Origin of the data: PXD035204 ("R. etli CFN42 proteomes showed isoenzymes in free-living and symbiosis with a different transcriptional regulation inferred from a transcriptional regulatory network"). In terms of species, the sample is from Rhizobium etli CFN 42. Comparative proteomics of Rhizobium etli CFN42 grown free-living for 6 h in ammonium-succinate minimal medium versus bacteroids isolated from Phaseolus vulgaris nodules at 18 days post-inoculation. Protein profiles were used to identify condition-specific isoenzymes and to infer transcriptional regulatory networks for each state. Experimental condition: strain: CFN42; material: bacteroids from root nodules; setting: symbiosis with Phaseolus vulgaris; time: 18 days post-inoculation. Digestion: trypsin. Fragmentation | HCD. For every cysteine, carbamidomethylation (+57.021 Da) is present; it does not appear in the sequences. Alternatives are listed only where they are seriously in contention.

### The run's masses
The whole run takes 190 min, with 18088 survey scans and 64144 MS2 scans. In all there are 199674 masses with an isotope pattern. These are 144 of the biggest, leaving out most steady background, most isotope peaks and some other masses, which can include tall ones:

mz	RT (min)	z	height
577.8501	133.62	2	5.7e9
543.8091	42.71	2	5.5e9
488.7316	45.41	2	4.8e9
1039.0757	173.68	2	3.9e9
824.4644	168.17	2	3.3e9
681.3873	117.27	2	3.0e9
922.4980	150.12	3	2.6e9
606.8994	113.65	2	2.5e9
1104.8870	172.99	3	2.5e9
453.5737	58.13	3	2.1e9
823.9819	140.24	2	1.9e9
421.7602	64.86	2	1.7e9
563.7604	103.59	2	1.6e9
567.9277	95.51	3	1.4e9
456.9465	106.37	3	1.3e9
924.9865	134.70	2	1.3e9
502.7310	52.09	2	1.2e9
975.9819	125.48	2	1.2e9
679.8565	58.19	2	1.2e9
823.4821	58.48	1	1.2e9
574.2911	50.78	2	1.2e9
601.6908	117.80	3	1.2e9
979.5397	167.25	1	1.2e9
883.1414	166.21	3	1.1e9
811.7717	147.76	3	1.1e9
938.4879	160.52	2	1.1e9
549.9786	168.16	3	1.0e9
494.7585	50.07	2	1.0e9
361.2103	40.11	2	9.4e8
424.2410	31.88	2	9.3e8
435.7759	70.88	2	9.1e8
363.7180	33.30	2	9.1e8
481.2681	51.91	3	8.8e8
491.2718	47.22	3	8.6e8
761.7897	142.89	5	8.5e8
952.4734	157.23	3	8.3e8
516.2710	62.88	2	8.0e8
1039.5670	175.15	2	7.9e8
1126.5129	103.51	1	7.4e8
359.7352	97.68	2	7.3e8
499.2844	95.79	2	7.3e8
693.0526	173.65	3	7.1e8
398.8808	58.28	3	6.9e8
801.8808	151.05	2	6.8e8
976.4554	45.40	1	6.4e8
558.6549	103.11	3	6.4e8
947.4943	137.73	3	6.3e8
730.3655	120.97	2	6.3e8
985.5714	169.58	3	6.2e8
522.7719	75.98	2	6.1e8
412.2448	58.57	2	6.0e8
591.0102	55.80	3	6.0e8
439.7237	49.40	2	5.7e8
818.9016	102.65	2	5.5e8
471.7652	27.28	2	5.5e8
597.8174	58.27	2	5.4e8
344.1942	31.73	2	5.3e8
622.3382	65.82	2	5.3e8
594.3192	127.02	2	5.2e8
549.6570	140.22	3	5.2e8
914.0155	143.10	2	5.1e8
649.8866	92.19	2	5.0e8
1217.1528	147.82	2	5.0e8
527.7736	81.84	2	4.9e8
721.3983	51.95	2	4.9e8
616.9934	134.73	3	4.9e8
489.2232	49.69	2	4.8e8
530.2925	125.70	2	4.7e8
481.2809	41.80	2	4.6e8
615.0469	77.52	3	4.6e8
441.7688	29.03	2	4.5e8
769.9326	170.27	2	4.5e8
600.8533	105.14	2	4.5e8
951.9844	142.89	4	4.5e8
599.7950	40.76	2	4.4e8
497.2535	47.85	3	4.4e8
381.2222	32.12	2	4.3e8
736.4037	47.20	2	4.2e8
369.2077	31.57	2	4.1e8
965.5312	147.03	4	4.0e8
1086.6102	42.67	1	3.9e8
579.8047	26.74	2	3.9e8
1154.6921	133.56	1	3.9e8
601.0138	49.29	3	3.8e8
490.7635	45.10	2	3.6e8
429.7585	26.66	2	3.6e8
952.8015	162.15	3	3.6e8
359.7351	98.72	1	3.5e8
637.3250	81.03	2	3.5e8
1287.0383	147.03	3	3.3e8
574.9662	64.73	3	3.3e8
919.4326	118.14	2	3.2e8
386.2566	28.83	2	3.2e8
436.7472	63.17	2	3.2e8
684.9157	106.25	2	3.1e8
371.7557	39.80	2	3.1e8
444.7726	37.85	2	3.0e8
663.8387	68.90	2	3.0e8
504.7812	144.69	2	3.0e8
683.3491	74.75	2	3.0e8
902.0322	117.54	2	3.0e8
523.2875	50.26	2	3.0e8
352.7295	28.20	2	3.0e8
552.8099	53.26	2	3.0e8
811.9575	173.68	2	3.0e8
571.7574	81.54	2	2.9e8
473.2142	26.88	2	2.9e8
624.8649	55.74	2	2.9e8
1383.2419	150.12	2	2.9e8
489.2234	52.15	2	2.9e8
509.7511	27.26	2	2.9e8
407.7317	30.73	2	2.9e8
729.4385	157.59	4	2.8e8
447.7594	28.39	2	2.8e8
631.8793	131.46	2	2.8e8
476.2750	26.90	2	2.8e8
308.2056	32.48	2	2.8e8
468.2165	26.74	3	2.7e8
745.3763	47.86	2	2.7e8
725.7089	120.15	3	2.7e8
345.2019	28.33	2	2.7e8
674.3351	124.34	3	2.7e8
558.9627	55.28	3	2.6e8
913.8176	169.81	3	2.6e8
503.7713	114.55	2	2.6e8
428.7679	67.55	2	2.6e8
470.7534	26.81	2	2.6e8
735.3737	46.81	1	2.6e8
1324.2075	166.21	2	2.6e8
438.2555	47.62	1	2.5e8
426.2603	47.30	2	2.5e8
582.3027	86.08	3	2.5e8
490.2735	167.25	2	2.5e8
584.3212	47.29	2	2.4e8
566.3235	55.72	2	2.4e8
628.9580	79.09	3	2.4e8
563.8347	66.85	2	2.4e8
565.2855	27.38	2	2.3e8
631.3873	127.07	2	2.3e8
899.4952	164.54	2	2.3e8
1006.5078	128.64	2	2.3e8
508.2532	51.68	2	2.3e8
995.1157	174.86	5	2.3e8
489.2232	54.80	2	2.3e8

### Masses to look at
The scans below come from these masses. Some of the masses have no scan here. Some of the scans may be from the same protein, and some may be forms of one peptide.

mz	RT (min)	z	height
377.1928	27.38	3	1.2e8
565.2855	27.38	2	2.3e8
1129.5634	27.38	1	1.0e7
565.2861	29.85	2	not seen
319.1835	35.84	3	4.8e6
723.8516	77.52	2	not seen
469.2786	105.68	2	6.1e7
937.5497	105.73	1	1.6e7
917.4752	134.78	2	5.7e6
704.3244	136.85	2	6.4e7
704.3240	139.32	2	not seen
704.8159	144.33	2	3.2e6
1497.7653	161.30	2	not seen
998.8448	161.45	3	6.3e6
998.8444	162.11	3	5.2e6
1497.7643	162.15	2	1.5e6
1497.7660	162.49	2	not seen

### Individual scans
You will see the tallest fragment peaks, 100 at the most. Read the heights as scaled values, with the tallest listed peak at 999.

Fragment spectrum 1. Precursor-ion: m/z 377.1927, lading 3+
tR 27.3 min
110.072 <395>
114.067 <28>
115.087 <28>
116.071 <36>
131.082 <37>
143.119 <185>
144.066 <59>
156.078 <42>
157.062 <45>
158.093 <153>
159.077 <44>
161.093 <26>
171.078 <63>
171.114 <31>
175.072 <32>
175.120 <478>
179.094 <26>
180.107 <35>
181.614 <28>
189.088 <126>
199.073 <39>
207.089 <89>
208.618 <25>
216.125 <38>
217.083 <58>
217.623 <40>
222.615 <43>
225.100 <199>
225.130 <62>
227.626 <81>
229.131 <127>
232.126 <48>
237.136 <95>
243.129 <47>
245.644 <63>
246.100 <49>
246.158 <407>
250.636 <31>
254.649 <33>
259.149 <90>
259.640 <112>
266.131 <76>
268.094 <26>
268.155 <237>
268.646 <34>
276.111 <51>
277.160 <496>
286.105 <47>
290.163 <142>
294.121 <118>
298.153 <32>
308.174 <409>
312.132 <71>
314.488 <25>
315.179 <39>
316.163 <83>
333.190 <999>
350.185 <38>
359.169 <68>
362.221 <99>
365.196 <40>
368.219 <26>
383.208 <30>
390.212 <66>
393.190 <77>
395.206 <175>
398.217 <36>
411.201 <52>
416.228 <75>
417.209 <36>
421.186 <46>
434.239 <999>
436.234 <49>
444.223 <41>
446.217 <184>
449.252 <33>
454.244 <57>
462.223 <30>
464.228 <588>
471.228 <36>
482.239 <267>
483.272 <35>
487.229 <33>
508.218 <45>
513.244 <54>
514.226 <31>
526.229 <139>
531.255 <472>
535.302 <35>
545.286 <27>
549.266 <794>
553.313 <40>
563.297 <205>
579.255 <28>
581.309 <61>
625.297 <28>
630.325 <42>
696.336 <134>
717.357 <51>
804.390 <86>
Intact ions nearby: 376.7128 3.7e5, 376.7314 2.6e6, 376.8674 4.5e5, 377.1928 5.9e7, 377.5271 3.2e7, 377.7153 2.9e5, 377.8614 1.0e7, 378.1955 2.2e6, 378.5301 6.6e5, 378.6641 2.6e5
Interpretation: AVHSSVDTSAR
Confidence: 99%
Fragment matches: 110.072 imm. H, 131.082 internal SA-CO, 143.119 a(2), 157.062 internal SS-H2O, 158.093 y(1)-NH3, 159.077 internal SA, 161.093 internal TS-CO, 171.078 internal TS-H2O, 171.114 b(2), 175.072 internal SS, 175.120 y(1), 189.088 internal TS, 199.073 internal DT-H2O, 207.089 internal HS-H2O, 208.618 y(4)-H2O(2+), 217.083 internal DT, 217.623 y(4)(2+), 225.100 internal HS, 229.131 y(2)-NH3, 237.136 internal VH, 246.158 y(2), 266.131 y(5)-H2O(2+), 290.163 b(3)-H2O, 294.121 internal HSS-H2O, 308.174 b(3), 312.132 internal HSS, 315.179 y(3)-H2O, 316.163 y(3)-NH3, 333.190 y(3), 395.206 b(4), 411.201 internal VHSS, 416.228 y(4)-H2O, 417.209 y(4)-NH3, 434.239 y(4), 454.244 a(5), 464.228 b(5)-H2O, 471.228 y(9)-H2O(2+), 482.239 b(5), 531.255 y(5)-H2O, 549.266 y(5), 553.313 a(6), 563.297 b(6)-H2O, 581.309 b(6), 630.325 y(6)-H2O, 696.336 b(7), 717.357 y(7)-H2O, 804.390 y(8)-H2O

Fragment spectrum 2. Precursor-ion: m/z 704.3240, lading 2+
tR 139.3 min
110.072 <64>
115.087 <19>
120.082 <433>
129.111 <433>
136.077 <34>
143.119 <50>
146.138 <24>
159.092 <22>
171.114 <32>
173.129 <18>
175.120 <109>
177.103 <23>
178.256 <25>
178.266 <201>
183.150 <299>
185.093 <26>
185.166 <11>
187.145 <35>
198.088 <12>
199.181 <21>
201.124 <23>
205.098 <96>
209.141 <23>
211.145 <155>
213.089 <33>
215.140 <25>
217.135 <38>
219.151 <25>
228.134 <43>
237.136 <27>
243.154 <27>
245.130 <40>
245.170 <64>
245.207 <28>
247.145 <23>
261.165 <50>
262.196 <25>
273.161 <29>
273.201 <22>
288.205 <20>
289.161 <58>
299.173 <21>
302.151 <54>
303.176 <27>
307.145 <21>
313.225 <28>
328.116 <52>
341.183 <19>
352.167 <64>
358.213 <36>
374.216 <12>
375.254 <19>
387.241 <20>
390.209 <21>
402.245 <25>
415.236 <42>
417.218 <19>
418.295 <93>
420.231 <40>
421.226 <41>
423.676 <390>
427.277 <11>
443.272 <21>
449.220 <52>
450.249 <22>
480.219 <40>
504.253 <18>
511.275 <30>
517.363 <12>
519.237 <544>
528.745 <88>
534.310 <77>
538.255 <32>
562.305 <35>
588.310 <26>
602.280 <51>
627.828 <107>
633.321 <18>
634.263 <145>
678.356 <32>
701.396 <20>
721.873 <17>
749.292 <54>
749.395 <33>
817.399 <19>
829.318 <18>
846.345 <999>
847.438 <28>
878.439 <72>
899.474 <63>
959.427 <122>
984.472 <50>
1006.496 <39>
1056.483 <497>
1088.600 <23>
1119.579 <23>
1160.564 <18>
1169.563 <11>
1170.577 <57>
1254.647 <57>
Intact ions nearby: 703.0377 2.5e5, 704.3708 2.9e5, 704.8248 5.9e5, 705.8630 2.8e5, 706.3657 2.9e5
Interpretation: FGFPLPDDPSCR
Confidence: 99%
Fragment matches: 120.082 imm. F, 175.120 y(1), 177.103 a(2), 183.150 internal PL-CO, 185.093 internal PS, 205.098 b(2), 211.145 internal PL, 213.089 internal PD, 217.135 internal FP-CO, 245.130 internal FP, 302.151 internal GFP, 328.116 internal PDD, 352.167 b(3), 358.213 internal FPL, 415.236 internal GFPL, 421.226 a(4), 423.676 y(7)(2+), 449.220 b(4), 480.219 y(8)(2+), 519.237 y(4), 528.745 y(9)(2+), 534.310 a(5), 538.255 internal PLPDD, 562.305 b(5), 602.280 y(10)(2+), 634.263 y(5), 749.292 y(6), 829.318 y(7)-NH3, 846.345 y(7), 959.427 y(8), 1056.483 y(9)

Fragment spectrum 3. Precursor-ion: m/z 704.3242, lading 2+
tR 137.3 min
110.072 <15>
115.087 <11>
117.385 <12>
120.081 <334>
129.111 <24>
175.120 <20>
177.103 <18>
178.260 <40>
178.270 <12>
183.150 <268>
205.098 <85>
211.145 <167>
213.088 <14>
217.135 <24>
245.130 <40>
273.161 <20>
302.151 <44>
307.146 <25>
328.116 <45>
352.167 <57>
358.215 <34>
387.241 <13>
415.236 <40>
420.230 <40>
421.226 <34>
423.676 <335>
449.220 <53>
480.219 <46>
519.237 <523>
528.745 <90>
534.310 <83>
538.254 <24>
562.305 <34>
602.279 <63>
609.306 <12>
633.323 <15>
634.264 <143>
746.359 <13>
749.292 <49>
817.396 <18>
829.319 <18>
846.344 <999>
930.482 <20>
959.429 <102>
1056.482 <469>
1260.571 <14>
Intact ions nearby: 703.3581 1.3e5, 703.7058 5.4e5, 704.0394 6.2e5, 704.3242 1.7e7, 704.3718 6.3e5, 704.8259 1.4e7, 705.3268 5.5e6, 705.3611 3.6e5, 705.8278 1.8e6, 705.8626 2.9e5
Same precursor as scan 2, but 2 min earlier. The peaks in common include that scan's y(6), y(7), y(7)(2+), y(8), y(8)(2+), y(9), y(9)(2+) and y(10)(2+).
Interpretation: FGFPLPDDPSCR
Confidence: 99%
Fragment matches: 120.081 imm. F, 175.120 y(1), 177.103 a(2), 183.150 internal PL-CO, 205.098 b(2), 211.145 internal PL, 213.088 internal PD, 217.135 internal FP-CO, 245.130 internal FP, 302.151 internal GFP, 328.116 internal PDD, 352.167 b(3), 358.215 internal FPL, 415.236 internal GFPL, 421.226 a(4), 423.676 y(7)(2+), 449.220 b(4), 480.219 y(8)(2+), 519.237 y(4), 528.745 y(9)(2+), 534.310 a(5), 538.254 internal PLPDD, 562.305 b(5), 602.279 y(10)(2+), 634.264 y(5), 749.292 y(6), 829.319 y(7)-NH3, 846.344 y(7), 959.429 y(8), 1056.482 y(9), 1260.571 y(11)

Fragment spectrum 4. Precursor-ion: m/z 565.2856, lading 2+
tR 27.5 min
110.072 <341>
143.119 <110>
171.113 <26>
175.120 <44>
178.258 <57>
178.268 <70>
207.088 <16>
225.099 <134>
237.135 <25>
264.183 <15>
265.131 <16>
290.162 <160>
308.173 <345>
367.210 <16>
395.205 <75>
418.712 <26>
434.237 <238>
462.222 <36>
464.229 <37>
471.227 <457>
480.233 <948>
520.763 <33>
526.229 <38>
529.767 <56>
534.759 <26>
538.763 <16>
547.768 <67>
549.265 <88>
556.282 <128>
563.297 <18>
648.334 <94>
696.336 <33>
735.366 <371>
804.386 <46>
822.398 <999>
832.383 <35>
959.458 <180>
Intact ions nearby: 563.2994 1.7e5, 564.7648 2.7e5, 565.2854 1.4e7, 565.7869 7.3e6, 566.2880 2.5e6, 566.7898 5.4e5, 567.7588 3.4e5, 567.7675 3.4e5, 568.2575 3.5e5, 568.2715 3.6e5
Same neutral mass as scan 1, at another charge and at about the same time. Shared peaks include scan 1's b(2), b(3), b(4), b(7), y(1), y(4) and y(5).
Interpretation: AVHSSVDTSAR
Confidence: 99%
Fragment matches: 110.072 imm. H, 143.119 a(2), 171.113 b(2), 175.120 y(1), 207.088 internal HS-H2O, 225.099 internal HS, 237.135 internal VH, 290.162 b(3)-H2O, 308.173 b(3), 367.210 a(4), 395.205 b(4), 434.237 y(4), 464.229 b(5)-H2O, 471.227 y(9)-H2O(2+), 480.233 y(9)(2+), 520.763 y(10)-H2O(2+), 529.767 y(10)(2+), 549.265 y(5), 556.282 precursor-H2O(2+), 563.297 b(6)-H2O, 648.334 y(6), 696.336 b(7), 735.366 y(7), 804.386 y(8)-H2O, 822.398 y(8), 959.458 y(9)

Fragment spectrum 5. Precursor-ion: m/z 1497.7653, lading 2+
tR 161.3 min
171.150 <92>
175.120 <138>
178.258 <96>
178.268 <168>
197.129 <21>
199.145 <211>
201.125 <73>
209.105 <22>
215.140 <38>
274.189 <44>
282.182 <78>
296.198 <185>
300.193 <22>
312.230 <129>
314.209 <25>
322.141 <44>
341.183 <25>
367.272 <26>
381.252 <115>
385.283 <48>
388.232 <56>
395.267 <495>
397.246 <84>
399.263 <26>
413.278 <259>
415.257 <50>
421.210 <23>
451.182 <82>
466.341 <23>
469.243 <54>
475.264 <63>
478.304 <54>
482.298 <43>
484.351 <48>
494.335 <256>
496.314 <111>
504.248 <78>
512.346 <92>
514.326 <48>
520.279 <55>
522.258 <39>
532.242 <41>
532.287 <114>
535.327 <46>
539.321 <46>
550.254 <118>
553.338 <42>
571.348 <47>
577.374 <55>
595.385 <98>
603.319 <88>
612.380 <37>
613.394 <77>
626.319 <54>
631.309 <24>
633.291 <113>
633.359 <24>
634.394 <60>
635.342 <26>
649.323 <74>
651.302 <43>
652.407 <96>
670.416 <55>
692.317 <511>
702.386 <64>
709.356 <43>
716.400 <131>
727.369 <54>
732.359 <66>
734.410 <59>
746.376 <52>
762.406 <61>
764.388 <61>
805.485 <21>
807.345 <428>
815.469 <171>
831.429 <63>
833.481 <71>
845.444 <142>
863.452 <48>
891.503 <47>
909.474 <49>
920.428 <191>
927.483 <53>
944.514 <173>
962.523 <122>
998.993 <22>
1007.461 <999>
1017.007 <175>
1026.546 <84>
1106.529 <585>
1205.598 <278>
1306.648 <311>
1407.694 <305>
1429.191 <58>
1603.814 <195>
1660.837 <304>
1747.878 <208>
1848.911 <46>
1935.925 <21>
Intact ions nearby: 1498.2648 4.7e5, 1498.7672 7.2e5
Interpretation: VVLTVTGYEPSTSGPVTTVVSLDCGSNVR
Confidence: 99%
Fragment matches: 171.150 a(2), 175.120 y(1), 197.129 internal PV, 199.145 b(2), 201.125 internal TV, 215.140 internal LT, 274.189 y(2), 282.182 internal TVV-H2O, 296.198 internal VLT-H2O, 300.193 internal TVV, 312.230 b(3), 314.209 internal VLT, 322.141 internal TGY, 341.183 internal SGPV, 385.283 a(4), 388.232 y(3), 395.267 b(4)-H2O, 399.263 internal VVSL, 413.278 b(4), 415.257 internal LTVT, 421.210 internal VTGY, 451.182 internal TGYE, 475.264 y(4), 484.351 a(5), 494.335 b(5)-H2O, 512.346 b(5), 532.287 y(5), 595.385 b(6)-H2O, 613.394 b(6), 652.407 b(7)-H2O, 670.416 b(7), 692.317 y(6), 805.485 a(8), 807.345 y(7), 815.469 b(8)-H2O, 833.481 b(8), 920.428 y(8), 944.514 b(9)-H2O, 962.523 b(9), 1007.461 y(9), 1017.007 y(20)(2+), 1106.529 y(10), 1205.598 y(11), 1306.648 y(12), 1407.694 y(13), 1603.814 y(15), 1660.837 y(16), 1747.878 y(17), 1848.911 y(18)

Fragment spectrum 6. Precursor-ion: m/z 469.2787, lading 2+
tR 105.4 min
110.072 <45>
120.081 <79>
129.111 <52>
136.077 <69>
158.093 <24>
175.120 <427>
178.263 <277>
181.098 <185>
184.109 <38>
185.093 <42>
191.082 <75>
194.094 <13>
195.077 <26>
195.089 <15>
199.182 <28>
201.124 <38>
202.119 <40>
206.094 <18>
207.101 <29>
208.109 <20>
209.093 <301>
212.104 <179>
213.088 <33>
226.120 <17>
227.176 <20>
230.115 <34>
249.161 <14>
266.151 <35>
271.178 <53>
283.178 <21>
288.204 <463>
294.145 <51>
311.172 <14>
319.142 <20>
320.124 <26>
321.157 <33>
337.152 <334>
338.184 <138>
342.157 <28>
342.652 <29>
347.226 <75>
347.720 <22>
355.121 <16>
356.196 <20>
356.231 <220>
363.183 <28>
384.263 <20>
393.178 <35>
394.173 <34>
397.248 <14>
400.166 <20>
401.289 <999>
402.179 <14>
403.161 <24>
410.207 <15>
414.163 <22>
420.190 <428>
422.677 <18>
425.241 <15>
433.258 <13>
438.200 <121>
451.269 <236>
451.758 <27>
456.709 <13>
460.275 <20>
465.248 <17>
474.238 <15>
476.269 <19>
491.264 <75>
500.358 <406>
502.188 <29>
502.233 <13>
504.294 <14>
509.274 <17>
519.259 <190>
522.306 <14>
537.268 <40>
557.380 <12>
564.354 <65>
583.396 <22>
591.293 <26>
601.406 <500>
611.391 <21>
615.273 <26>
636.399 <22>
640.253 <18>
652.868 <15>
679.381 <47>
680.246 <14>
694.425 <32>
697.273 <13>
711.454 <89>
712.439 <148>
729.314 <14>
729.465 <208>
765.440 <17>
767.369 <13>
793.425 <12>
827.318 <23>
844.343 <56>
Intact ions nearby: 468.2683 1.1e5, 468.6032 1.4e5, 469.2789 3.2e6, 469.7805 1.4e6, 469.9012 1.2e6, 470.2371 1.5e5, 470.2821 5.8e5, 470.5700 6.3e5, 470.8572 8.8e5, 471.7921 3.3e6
Interpretation: [-17.0265]-QPQTVIIR
Confidence: 99%
Fragment matches: 158.093 y(1)-NH3, 175.120 y(1), 181.098 a(2), 191.082 b(2)-H2O, 199.182 internal II-CO, 201.124 internal TV, 202.119 internal QT-CO, 209.093 b(2), 212.104 internal QT-H2O, 226.120 internal PQ, 227.176 internal II, 230.115 internal QT, 271.178 y(2)-NH3, 288.204 y(2), 319.142 b(3)-H2O, 320.124 b(3)-NH3, 337.152 b(3), 356.231 y(6)-H2O(2+), 384.263 y(3)-NH3, 401.289 y(3), 410.207 a(4), 420.190 b(4)-H2O, 438.200 b(4), 460.275 precursor-H2O(2+), 500.358 y(4), 509.274 a(5), 519.259 b(5)-H2O, 537.268 b(5), 583.396 y(5)-H2O, 601.406 y(5), 711.454 y(6)-H2O, 712.439 y(6)-NH3, 729.465 y(6)

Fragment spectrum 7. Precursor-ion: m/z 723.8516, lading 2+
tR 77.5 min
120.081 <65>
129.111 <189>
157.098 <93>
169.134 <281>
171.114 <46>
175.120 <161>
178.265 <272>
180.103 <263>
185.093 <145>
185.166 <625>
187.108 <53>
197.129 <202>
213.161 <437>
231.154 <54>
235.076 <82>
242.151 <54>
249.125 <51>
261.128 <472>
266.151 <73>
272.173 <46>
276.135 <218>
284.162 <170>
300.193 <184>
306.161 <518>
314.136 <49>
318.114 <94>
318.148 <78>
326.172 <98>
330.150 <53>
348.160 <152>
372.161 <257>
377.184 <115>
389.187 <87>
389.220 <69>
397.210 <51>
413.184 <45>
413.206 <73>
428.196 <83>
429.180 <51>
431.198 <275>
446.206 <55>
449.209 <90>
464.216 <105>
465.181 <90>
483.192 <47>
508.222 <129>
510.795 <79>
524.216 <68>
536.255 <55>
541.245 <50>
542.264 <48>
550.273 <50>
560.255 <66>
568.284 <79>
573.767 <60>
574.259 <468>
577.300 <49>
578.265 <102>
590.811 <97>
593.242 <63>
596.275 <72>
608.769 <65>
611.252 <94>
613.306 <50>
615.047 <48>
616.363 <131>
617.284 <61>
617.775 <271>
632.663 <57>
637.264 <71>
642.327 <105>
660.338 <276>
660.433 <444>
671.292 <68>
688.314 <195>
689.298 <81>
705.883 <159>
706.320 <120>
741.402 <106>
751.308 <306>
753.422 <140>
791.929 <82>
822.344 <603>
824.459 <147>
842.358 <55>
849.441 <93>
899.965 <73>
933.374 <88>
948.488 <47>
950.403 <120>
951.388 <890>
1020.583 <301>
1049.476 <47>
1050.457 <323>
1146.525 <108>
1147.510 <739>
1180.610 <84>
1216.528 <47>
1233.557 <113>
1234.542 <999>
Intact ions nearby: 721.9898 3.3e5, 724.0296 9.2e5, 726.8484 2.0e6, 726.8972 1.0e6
Interpretation: IVSPVQ[+0.9840]ANESDMR
Confidence: 99%
Fragment matches: 157.098 internal SP-CO, 169.134 internal PV-CO, 175.120 y(1), 185.093 internal SP, 185.166 a(2), 187.108 internal VS, 197.129 internal PV, 213.161 b(2), 266.151 internal VSP-H2O, 284.162 internal VSP, 300.193 b(3), 306.161 y(2), 326.172 internal PVQ[+0.9840], 397.210 internal PVQ[+0.9840]A, 413.206 internal SPVQ[+0.9840], 508.222 y(4), 574.259 y(10)(2+), 608.769 y(11)-H2O(2+), 617.775 y(11)(2+), 637.264 y(5), 751.308 y(6), 822.344 y(7), 933.374 y(8)-H2O, 951.388 y(8), 1050.457 y(9), 1147.510 y(10), 1216.528 y(11)-H2O, 1234.542 y(11)

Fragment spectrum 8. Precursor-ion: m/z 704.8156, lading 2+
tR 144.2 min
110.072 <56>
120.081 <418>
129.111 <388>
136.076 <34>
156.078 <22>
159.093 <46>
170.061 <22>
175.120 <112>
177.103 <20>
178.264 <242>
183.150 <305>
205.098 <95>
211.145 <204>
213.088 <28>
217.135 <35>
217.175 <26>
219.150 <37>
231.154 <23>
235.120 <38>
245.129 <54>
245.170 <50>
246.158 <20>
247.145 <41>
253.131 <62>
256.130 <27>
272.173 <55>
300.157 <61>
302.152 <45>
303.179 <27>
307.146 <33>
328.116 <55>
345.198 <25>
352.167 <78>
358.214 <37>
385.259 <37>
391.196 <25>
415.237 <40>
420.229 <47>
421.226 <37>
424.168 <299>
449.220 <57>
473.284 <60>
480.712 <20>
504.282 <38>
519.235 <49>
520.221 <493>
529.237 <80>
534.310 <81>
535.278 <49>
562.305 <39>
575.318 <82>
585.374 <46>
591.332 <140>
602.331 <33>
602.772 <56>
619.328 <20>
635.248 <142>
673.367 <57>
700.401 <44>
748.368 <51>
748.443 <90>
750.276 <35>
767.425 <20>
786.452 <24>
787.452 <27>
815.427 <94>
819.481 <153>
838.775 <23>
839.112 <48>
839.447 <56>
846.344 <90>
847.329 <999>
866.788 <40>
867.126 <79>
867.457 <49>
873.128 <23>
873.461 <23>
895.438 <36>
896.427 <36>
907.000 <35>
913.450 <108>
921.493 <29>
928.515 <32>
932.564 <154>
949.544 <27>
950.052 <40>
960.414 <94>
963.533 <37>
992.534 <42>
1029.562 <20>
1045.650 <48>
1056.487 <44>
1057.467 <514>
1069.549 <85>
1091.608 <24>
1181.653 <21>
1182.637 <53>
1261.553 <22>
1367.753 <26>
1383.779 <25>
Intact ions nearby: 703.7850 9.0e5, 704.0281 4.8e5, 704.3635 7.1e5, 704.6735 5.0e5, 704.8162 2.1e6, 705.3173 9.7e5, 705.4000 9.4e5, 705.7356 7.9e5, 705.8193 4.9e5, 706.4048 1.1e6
Interpretation: unassigned

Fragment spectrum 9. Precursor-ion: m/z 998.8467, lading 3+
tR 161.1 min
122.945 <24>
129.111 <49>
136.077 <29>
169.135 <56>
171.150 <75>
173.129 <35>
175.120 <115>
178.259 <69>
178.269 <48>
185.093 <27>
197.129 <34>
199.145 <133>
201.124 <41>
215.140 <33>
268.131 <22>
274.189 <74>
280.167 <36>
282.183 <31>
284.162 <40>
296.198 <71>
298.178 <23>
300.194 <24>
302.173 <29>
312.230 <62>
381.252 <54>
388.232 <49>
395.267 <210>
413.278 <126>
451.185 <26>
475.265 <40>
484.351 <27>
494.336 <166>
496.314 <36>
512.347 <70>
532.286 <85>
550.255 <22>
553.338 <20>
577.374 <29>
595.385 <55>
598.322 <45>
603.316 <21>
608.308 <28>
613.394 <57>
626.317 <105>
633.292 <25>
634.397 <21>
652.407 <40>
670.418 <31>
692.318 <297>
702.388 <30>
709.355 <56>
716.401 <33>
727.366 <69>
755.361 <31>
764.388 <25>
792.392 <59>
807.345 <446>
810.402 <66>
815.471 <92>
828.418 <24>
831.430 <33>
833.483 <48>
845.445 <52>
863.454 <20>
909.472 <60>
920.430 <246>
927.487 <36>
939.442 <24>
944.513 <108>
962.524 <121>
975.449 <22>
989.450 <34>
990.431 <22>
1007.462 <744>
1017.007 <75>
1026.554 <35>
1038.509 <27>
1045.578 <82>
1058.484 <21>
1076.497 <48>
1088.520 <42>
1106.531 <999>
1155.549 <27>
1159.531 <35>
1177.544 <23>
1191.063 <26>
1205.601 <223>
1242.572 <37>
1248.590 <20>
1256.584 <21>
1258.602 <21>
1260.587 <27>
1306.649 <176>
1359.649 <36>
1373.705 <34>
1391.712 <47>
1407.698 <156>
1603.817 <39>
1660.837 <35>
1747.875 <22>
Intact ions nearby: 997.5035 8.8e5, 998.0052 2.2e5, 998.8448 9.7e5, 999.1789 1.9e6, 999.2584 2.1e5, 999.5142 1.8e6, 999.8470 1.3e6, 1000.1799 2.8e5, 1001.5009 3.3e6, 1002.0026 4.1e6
Same neutral mass as scan 5, at another charge and at about the same time. Shared peaks include scan 5's y(10), y(11), y(12), y(13), y(15), y(16), y(17) and y(20)(2+).
Interpretation: VVLTVTGYEPSTSGPVTTVVSLDCGSNVR
Confidence: 99%
Fragment matches: 136.077 imm. Y, 169.135 internal PV-CO, 171.150 a(2), 173.129 internal TV-CO, 175.120 y(1), 185.093 internal PS, 197.129 internal PV, 199.145 b(2), 201.124 internal TV, 215.140 internal LT, 274.189 y(2), 280.167 internal PVT-H2O, 282.183 internal TVV-H2O, 284.162 internal TVT-H2O, 298.178 internal PVT, 300.194 internal TVV, 302.173 internal TVT, 312.230 b(3), 388.232 y(3), 395.267 b(4)-H2O, 413.278 b(4), 451.185 internal TGYE, 475.265 y(4), 484.351 a(5), 494.336 b(5)-H2O, 512.347 b(5), 532.286 y(5), 595.385 b(6)-H2O, 613.394 b(6), 652.407 b(7)-H2O, 670.418 b(7), 692.318 y(6), 807.345 y(7), 815.471 b(8)-H2O, 833.483 b(8), 920.430 y(8), 944.513 b(9)-H2O, 962.524 b(9), 989.450 y(9)-H2O, 990.431 y(9)-NH3, 1007.462 y(9), 1017.007 y(20)(2+), 1088.520 y(10)-H2O, 1106.531 y(10), 1205.601 y(11), 1306.649 y(12), 1373.705 b(14)-H2O, 1391.712 b(14), 1407.698 y(13), 1603.817 y(15), 1660.837 y(16), 1747.875 y(17)

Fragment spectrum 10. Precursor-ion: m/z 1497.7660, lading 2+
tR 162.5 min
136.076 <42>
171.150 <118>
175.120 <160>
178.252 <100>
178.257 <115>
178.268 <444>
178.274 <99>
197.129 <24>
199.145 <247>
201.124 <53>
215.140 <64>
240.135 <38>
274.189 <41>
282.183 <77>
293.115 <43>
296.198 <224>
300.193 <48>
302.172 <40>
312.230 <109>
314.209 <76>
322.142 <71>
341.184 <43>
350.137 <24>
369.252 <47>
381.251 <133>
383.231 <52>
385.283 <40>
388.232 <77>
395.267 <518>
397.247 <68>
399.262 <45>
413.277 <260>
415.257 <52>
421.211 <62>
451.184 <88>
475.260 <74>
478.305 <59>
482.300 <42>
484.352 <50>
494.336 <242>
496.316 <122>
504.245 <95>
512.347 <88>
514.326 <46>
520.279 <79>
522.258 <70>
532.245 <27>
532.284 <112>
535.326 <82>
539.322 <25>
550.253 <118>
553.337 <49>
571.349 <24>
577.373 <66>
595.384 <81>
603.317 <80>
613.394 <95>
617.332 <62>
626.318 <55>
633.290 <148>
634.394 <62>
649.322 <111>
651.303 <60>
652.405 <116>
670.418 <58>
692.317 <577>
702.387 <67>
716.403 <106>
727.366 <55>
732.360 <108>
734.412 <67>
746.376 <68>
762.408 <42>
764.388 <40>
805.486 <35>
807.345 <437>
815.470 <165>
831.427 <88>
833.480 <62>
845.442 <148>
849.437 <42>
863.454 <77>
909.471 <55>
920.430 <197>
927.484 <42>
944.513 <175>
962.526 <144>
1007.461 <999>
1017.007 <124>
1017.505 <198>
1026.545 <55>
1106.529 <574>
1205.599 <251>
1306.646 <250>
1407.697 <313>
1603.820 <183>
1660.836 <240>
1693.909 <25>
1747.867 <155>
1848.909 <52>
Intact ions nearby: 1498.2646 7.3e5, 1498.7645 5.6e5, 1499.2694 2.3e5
Same neutral mass as scan 9, in a different charge state. Shared peaks include that scan's y(10), y(11), y(12), y(13), y(15), y(16), y(17) and y(20)(2+).
Interpretation: VVLTVTGYEPSTSGPVTTVVSLDCGSNVR
Confidence: 99%
Fragment matches: 136.076 imm. Y, 171.150 a(2), 175.120 y(1), 197.129 internal PV, 199.145 b(2), 201.124 internal TV, 215.140 internal LT, 274.189 y(2), 282.183 internal TVV-H2O, 293.115 internal YE, 296.198 internal VLT-H2O, 300.193 internal TVV, 302.172 internal TVT, 312.230 b(3), 314.209 internal VLT, 322.142 internal TGY, 341.184 internal SGPV, 350.137 internal GYE, 385.283 a(4), 388.232 y(3), 395.267 b(4)-H2O, 399.262 internal VVSL, 413.277 b(4), 415.257 internal LTVT, 421.211 internal VTGY, 451.184 internal TGYE, 475.260 y(4), 484.352 a(5), 494.336 b(5)-H2O, 512.347 b(5), 532.284 y(5), 595.384 b(6)-H2O, 613.394 b(6), 652.405 b(7)-H2O, 670.418 b(7), 692.317 y(6), 805.486 a(8), 807.345 y(7), 815.470 b(8)-H2O, 833.480 b(8), 920.430 y(8), 944.513 b(9)-H2O, 962.526 b(9), 1007.461 y(9), 1017.007 y(20)(2+), 1017.505 y(20)(2+) M+1, 1106.529 y(10), 1205.599 y(11), 1306.646 y(12), 1407.697 y(13), 1603.820 y(15), 1660.836 y(16), 1747.867 y(17), 1848.909 y(18)

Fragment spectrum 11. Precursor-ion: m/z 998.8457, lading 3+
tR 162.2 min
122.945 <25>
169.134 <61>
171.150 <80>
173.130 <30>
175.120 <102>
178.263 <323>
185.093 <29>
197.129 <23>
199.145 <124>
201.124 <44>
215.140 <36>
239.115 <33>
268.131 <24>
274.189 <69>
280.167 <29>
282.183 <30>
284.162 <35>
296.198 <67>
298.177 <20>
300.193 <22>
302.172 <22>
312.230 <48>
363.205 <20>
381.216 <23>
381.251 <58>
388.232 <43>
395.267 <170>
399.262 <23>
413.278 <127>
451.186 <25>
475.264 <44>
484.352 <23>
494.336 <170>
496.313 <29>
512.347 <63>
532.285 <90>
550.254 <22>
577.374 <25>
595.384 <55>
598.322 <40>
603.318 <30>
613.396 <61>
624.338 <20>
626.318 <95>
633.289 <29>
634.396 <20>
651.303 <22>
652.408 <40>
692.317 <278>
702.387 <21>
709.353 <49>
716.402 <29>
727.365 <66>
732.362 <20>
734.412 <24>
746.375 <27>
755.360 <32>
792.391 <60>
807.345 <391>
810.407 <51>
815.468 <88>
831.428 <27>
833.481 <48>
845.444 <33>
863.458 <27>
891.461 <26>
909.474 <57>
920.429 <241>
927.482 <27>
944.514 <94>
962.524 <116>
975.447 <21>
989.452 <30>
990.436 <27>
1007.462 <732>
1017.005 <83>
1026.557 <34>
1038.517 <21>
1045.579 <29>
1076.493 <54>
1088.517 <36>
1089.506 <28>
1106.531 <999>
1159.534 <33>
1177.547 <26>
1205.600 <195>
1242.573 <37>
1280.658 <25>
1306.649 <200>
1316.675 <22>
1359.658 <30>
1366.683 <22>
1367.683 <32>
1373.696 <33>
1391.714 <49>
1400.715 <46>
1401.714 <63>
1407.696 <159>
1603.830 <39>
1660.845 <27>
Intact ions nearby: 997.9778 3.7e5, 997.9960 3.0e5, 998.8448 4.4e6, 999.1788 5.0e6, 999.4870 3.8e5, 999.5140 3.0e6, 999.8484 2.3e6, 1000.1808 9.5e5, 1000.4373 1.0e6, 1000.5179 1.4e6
Same neutral mass as scan 5, in a different charge state. Shared peaks include scan 5's y(9), y(10), y(11), y(12), y(13), y(15), y(16) and y(20)(2+).
Interpretation: VVLTVTGYEPSTSGPVTTVVSLDCGSNVR
Confidence: 99%
Fragment matches: 169.134 internal PV-CO, 171.150 a(2), 173.130 internal TV-CO, 175.120 y(1), 185.093 internal PS, 197.129 internal PV, 199.145 b(2), 201.124 internal TV, 215.140 internal LT, 274.189 y(2), 280.167 internal PVT-H2O, 282.183 internal TVV-H2O, 284.162 internal TVT-H2O, 298.177 internal PVT, 300.193 internal TVV, 302.172 internal TVT, 312.230 b(3), 388.232 y(3), 395.267 b(4)-H2O, 399.262 internal VVSL, 413.278 b(4), 451.186 internal TGYE, 475.264 y(4), 484.352 a(5), 494.336 b(5)-H2O, 512.347 b(5), 532.285 y(5), 595.384 b(6)-H2O, 613.396 b(6), 652.408 b(7)-H2O, 692.317 y(6), 807.345 y(7), 815.468 b(8)-H2O, 833.481 b(8), 920.429 y(8), 944.514 b(9)-H2O, 962.524 b(9), 989.452 y(9)-H2O, 990.436 y(9)-NH3, 1007.462 y(9), 1017.005 y(20)(2+), 1088.517 y(10)-H2O, 1089.506 y(10)-NH3, 1106.531 y(10), 1205.600 y(11), 1306.649 y(12), 1316.675 b(13)-H2O, 1373.696 b(14)-H2O, 1391.714 b(14), 1407.696 y(13), 1603.830 y(15), 1660.845 y(16)

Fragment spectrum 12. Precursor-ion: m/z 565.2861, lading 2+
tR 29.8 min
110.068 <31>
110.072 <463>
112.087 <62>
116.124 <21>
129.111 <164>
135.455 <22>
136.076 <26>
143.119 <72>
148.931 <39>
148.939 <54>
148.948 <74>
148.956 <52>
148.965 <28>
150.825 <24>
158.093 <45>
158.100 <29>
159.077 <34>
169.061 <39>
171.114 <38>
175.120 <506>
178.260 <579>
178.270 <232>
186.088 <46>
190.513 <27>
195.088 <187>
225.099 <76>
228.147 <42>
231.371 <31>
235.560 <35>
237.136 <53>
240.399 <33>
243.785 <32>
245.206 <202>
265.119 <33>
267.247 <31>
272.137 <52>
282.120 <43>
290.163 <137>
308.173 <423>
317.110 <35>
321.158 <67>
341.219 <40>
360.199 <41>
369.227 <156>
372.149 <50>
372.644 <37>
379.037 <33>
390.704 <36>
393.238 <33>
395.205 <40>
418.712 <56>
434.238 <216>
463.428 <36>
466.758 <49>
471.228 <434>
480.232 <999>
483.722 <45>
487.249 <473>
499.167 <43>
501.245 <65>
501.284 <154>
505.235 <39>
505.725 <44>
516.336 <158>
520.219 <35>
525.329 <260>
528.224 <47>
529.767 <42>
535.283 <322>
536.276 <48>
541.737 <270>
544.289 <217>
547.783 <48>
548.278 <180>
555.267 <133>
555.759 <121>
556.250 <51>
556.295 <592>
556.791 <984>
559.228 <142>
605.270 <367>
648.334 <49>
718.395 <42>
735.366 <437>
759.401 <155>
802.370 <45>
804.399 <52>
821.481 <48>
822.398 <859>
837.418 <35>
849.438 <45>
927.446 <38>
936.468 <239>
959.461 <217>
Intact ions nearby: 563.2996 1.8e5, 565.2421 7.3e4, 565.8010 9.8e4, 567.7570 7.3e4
The same precursor as scan 4, but 2 min later. Shared peaks include scan 4's y(1), y(4), y(6), y(7), y(8), y(9), y(9)(2+) and y(10)(2+).
Interpretation: AVHSSVDTSAR
Confidence: 99%
Fragment matches: 110.072 imm. H, 112.087 imm. R-NH3, 143.119 a(2), 158.093 y(1)-NH3, 171.114 b(2), 175.120 y(1), 228.147 y(2)-H2O, 290.163 b(3)-H2O, 308.173 b(3), 395.205 b(4), 434.238 y(4), 471.228 y(9)-H2O(2+), 480.232 y(9)(2+), 529.767 y(10)(2+), 648.334 y(6), 735.366 y(7), 822.398 y(8), 959.461 y(9)

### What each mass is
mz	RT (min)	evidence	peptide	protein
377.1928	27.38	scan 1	AVHSSVDTSAR	Uncharacterized protein (Q8KL06)
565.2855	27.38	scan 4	AVHSSVDTSAR	Uncharacterized protein (Q8KL06)
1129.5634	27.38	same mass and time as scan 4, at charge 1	AVHSSVDTSAR	Uncharacterized protein (Q8KL06)
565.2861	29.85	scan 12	AVHSSVDTSAR	Uncharacterized protein (Q8KL06)
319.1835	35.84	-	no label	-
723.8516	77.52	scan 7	IVSPVQ[+0.9840]ANESDMR	Uncharacterized protein (Q8KL06)
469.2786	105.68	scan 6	[-17.0265]-QPQTVIIR	Uncharacterized protein (Q8KL06)
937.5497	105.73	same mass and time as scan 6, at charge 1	[-17.0265]-QPQTVIIR	Uncharacterized protein (Q8KL06)
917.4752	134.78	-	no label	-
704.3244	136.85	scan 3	FGFPLPDDPSCR	Uncharacterized protein (Q8KL06)
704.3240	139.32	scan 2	FGFPLPDDPSCR	Uncharacterized protein (Q8KL06)
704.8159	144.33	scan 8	no label	-
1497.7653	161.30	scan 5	VVLTVTGYEPSTSGPVTTVVSLDCGSNVR	Uncharacterized protein (Q8KL06)
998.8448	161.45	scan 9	VVLTVTGYEPSTSGPVTTVVSLDCGSNVR	Uncharacterized protein (Q8KL06)
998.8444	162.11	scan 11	VVLTVTGYEPSTSGPVTTVVSLDCGSNVR	Uncharacterized protein (Q8KL06)
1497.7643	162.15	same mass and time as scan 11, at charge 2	VVLTVTGYEPSTSGPVTTVVSLDCGSNVR	Uncharacterized protein (Q8KL06)
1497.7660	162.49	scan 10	VVLTVTGYEPSTSGPVTTVVSLDCGSNVR	Uncharacterized protein (Q8KL06)

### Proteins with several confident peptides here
- Scans 1, 2, 3, 4, 5, 6, 7, 9, 10, 11 and 12: 5 peptides of Uncharacterized protein (RHE_PD00077, Q8KL06). These scans cover residues 21-33, 48-87 and 111-130 of its 151 residues.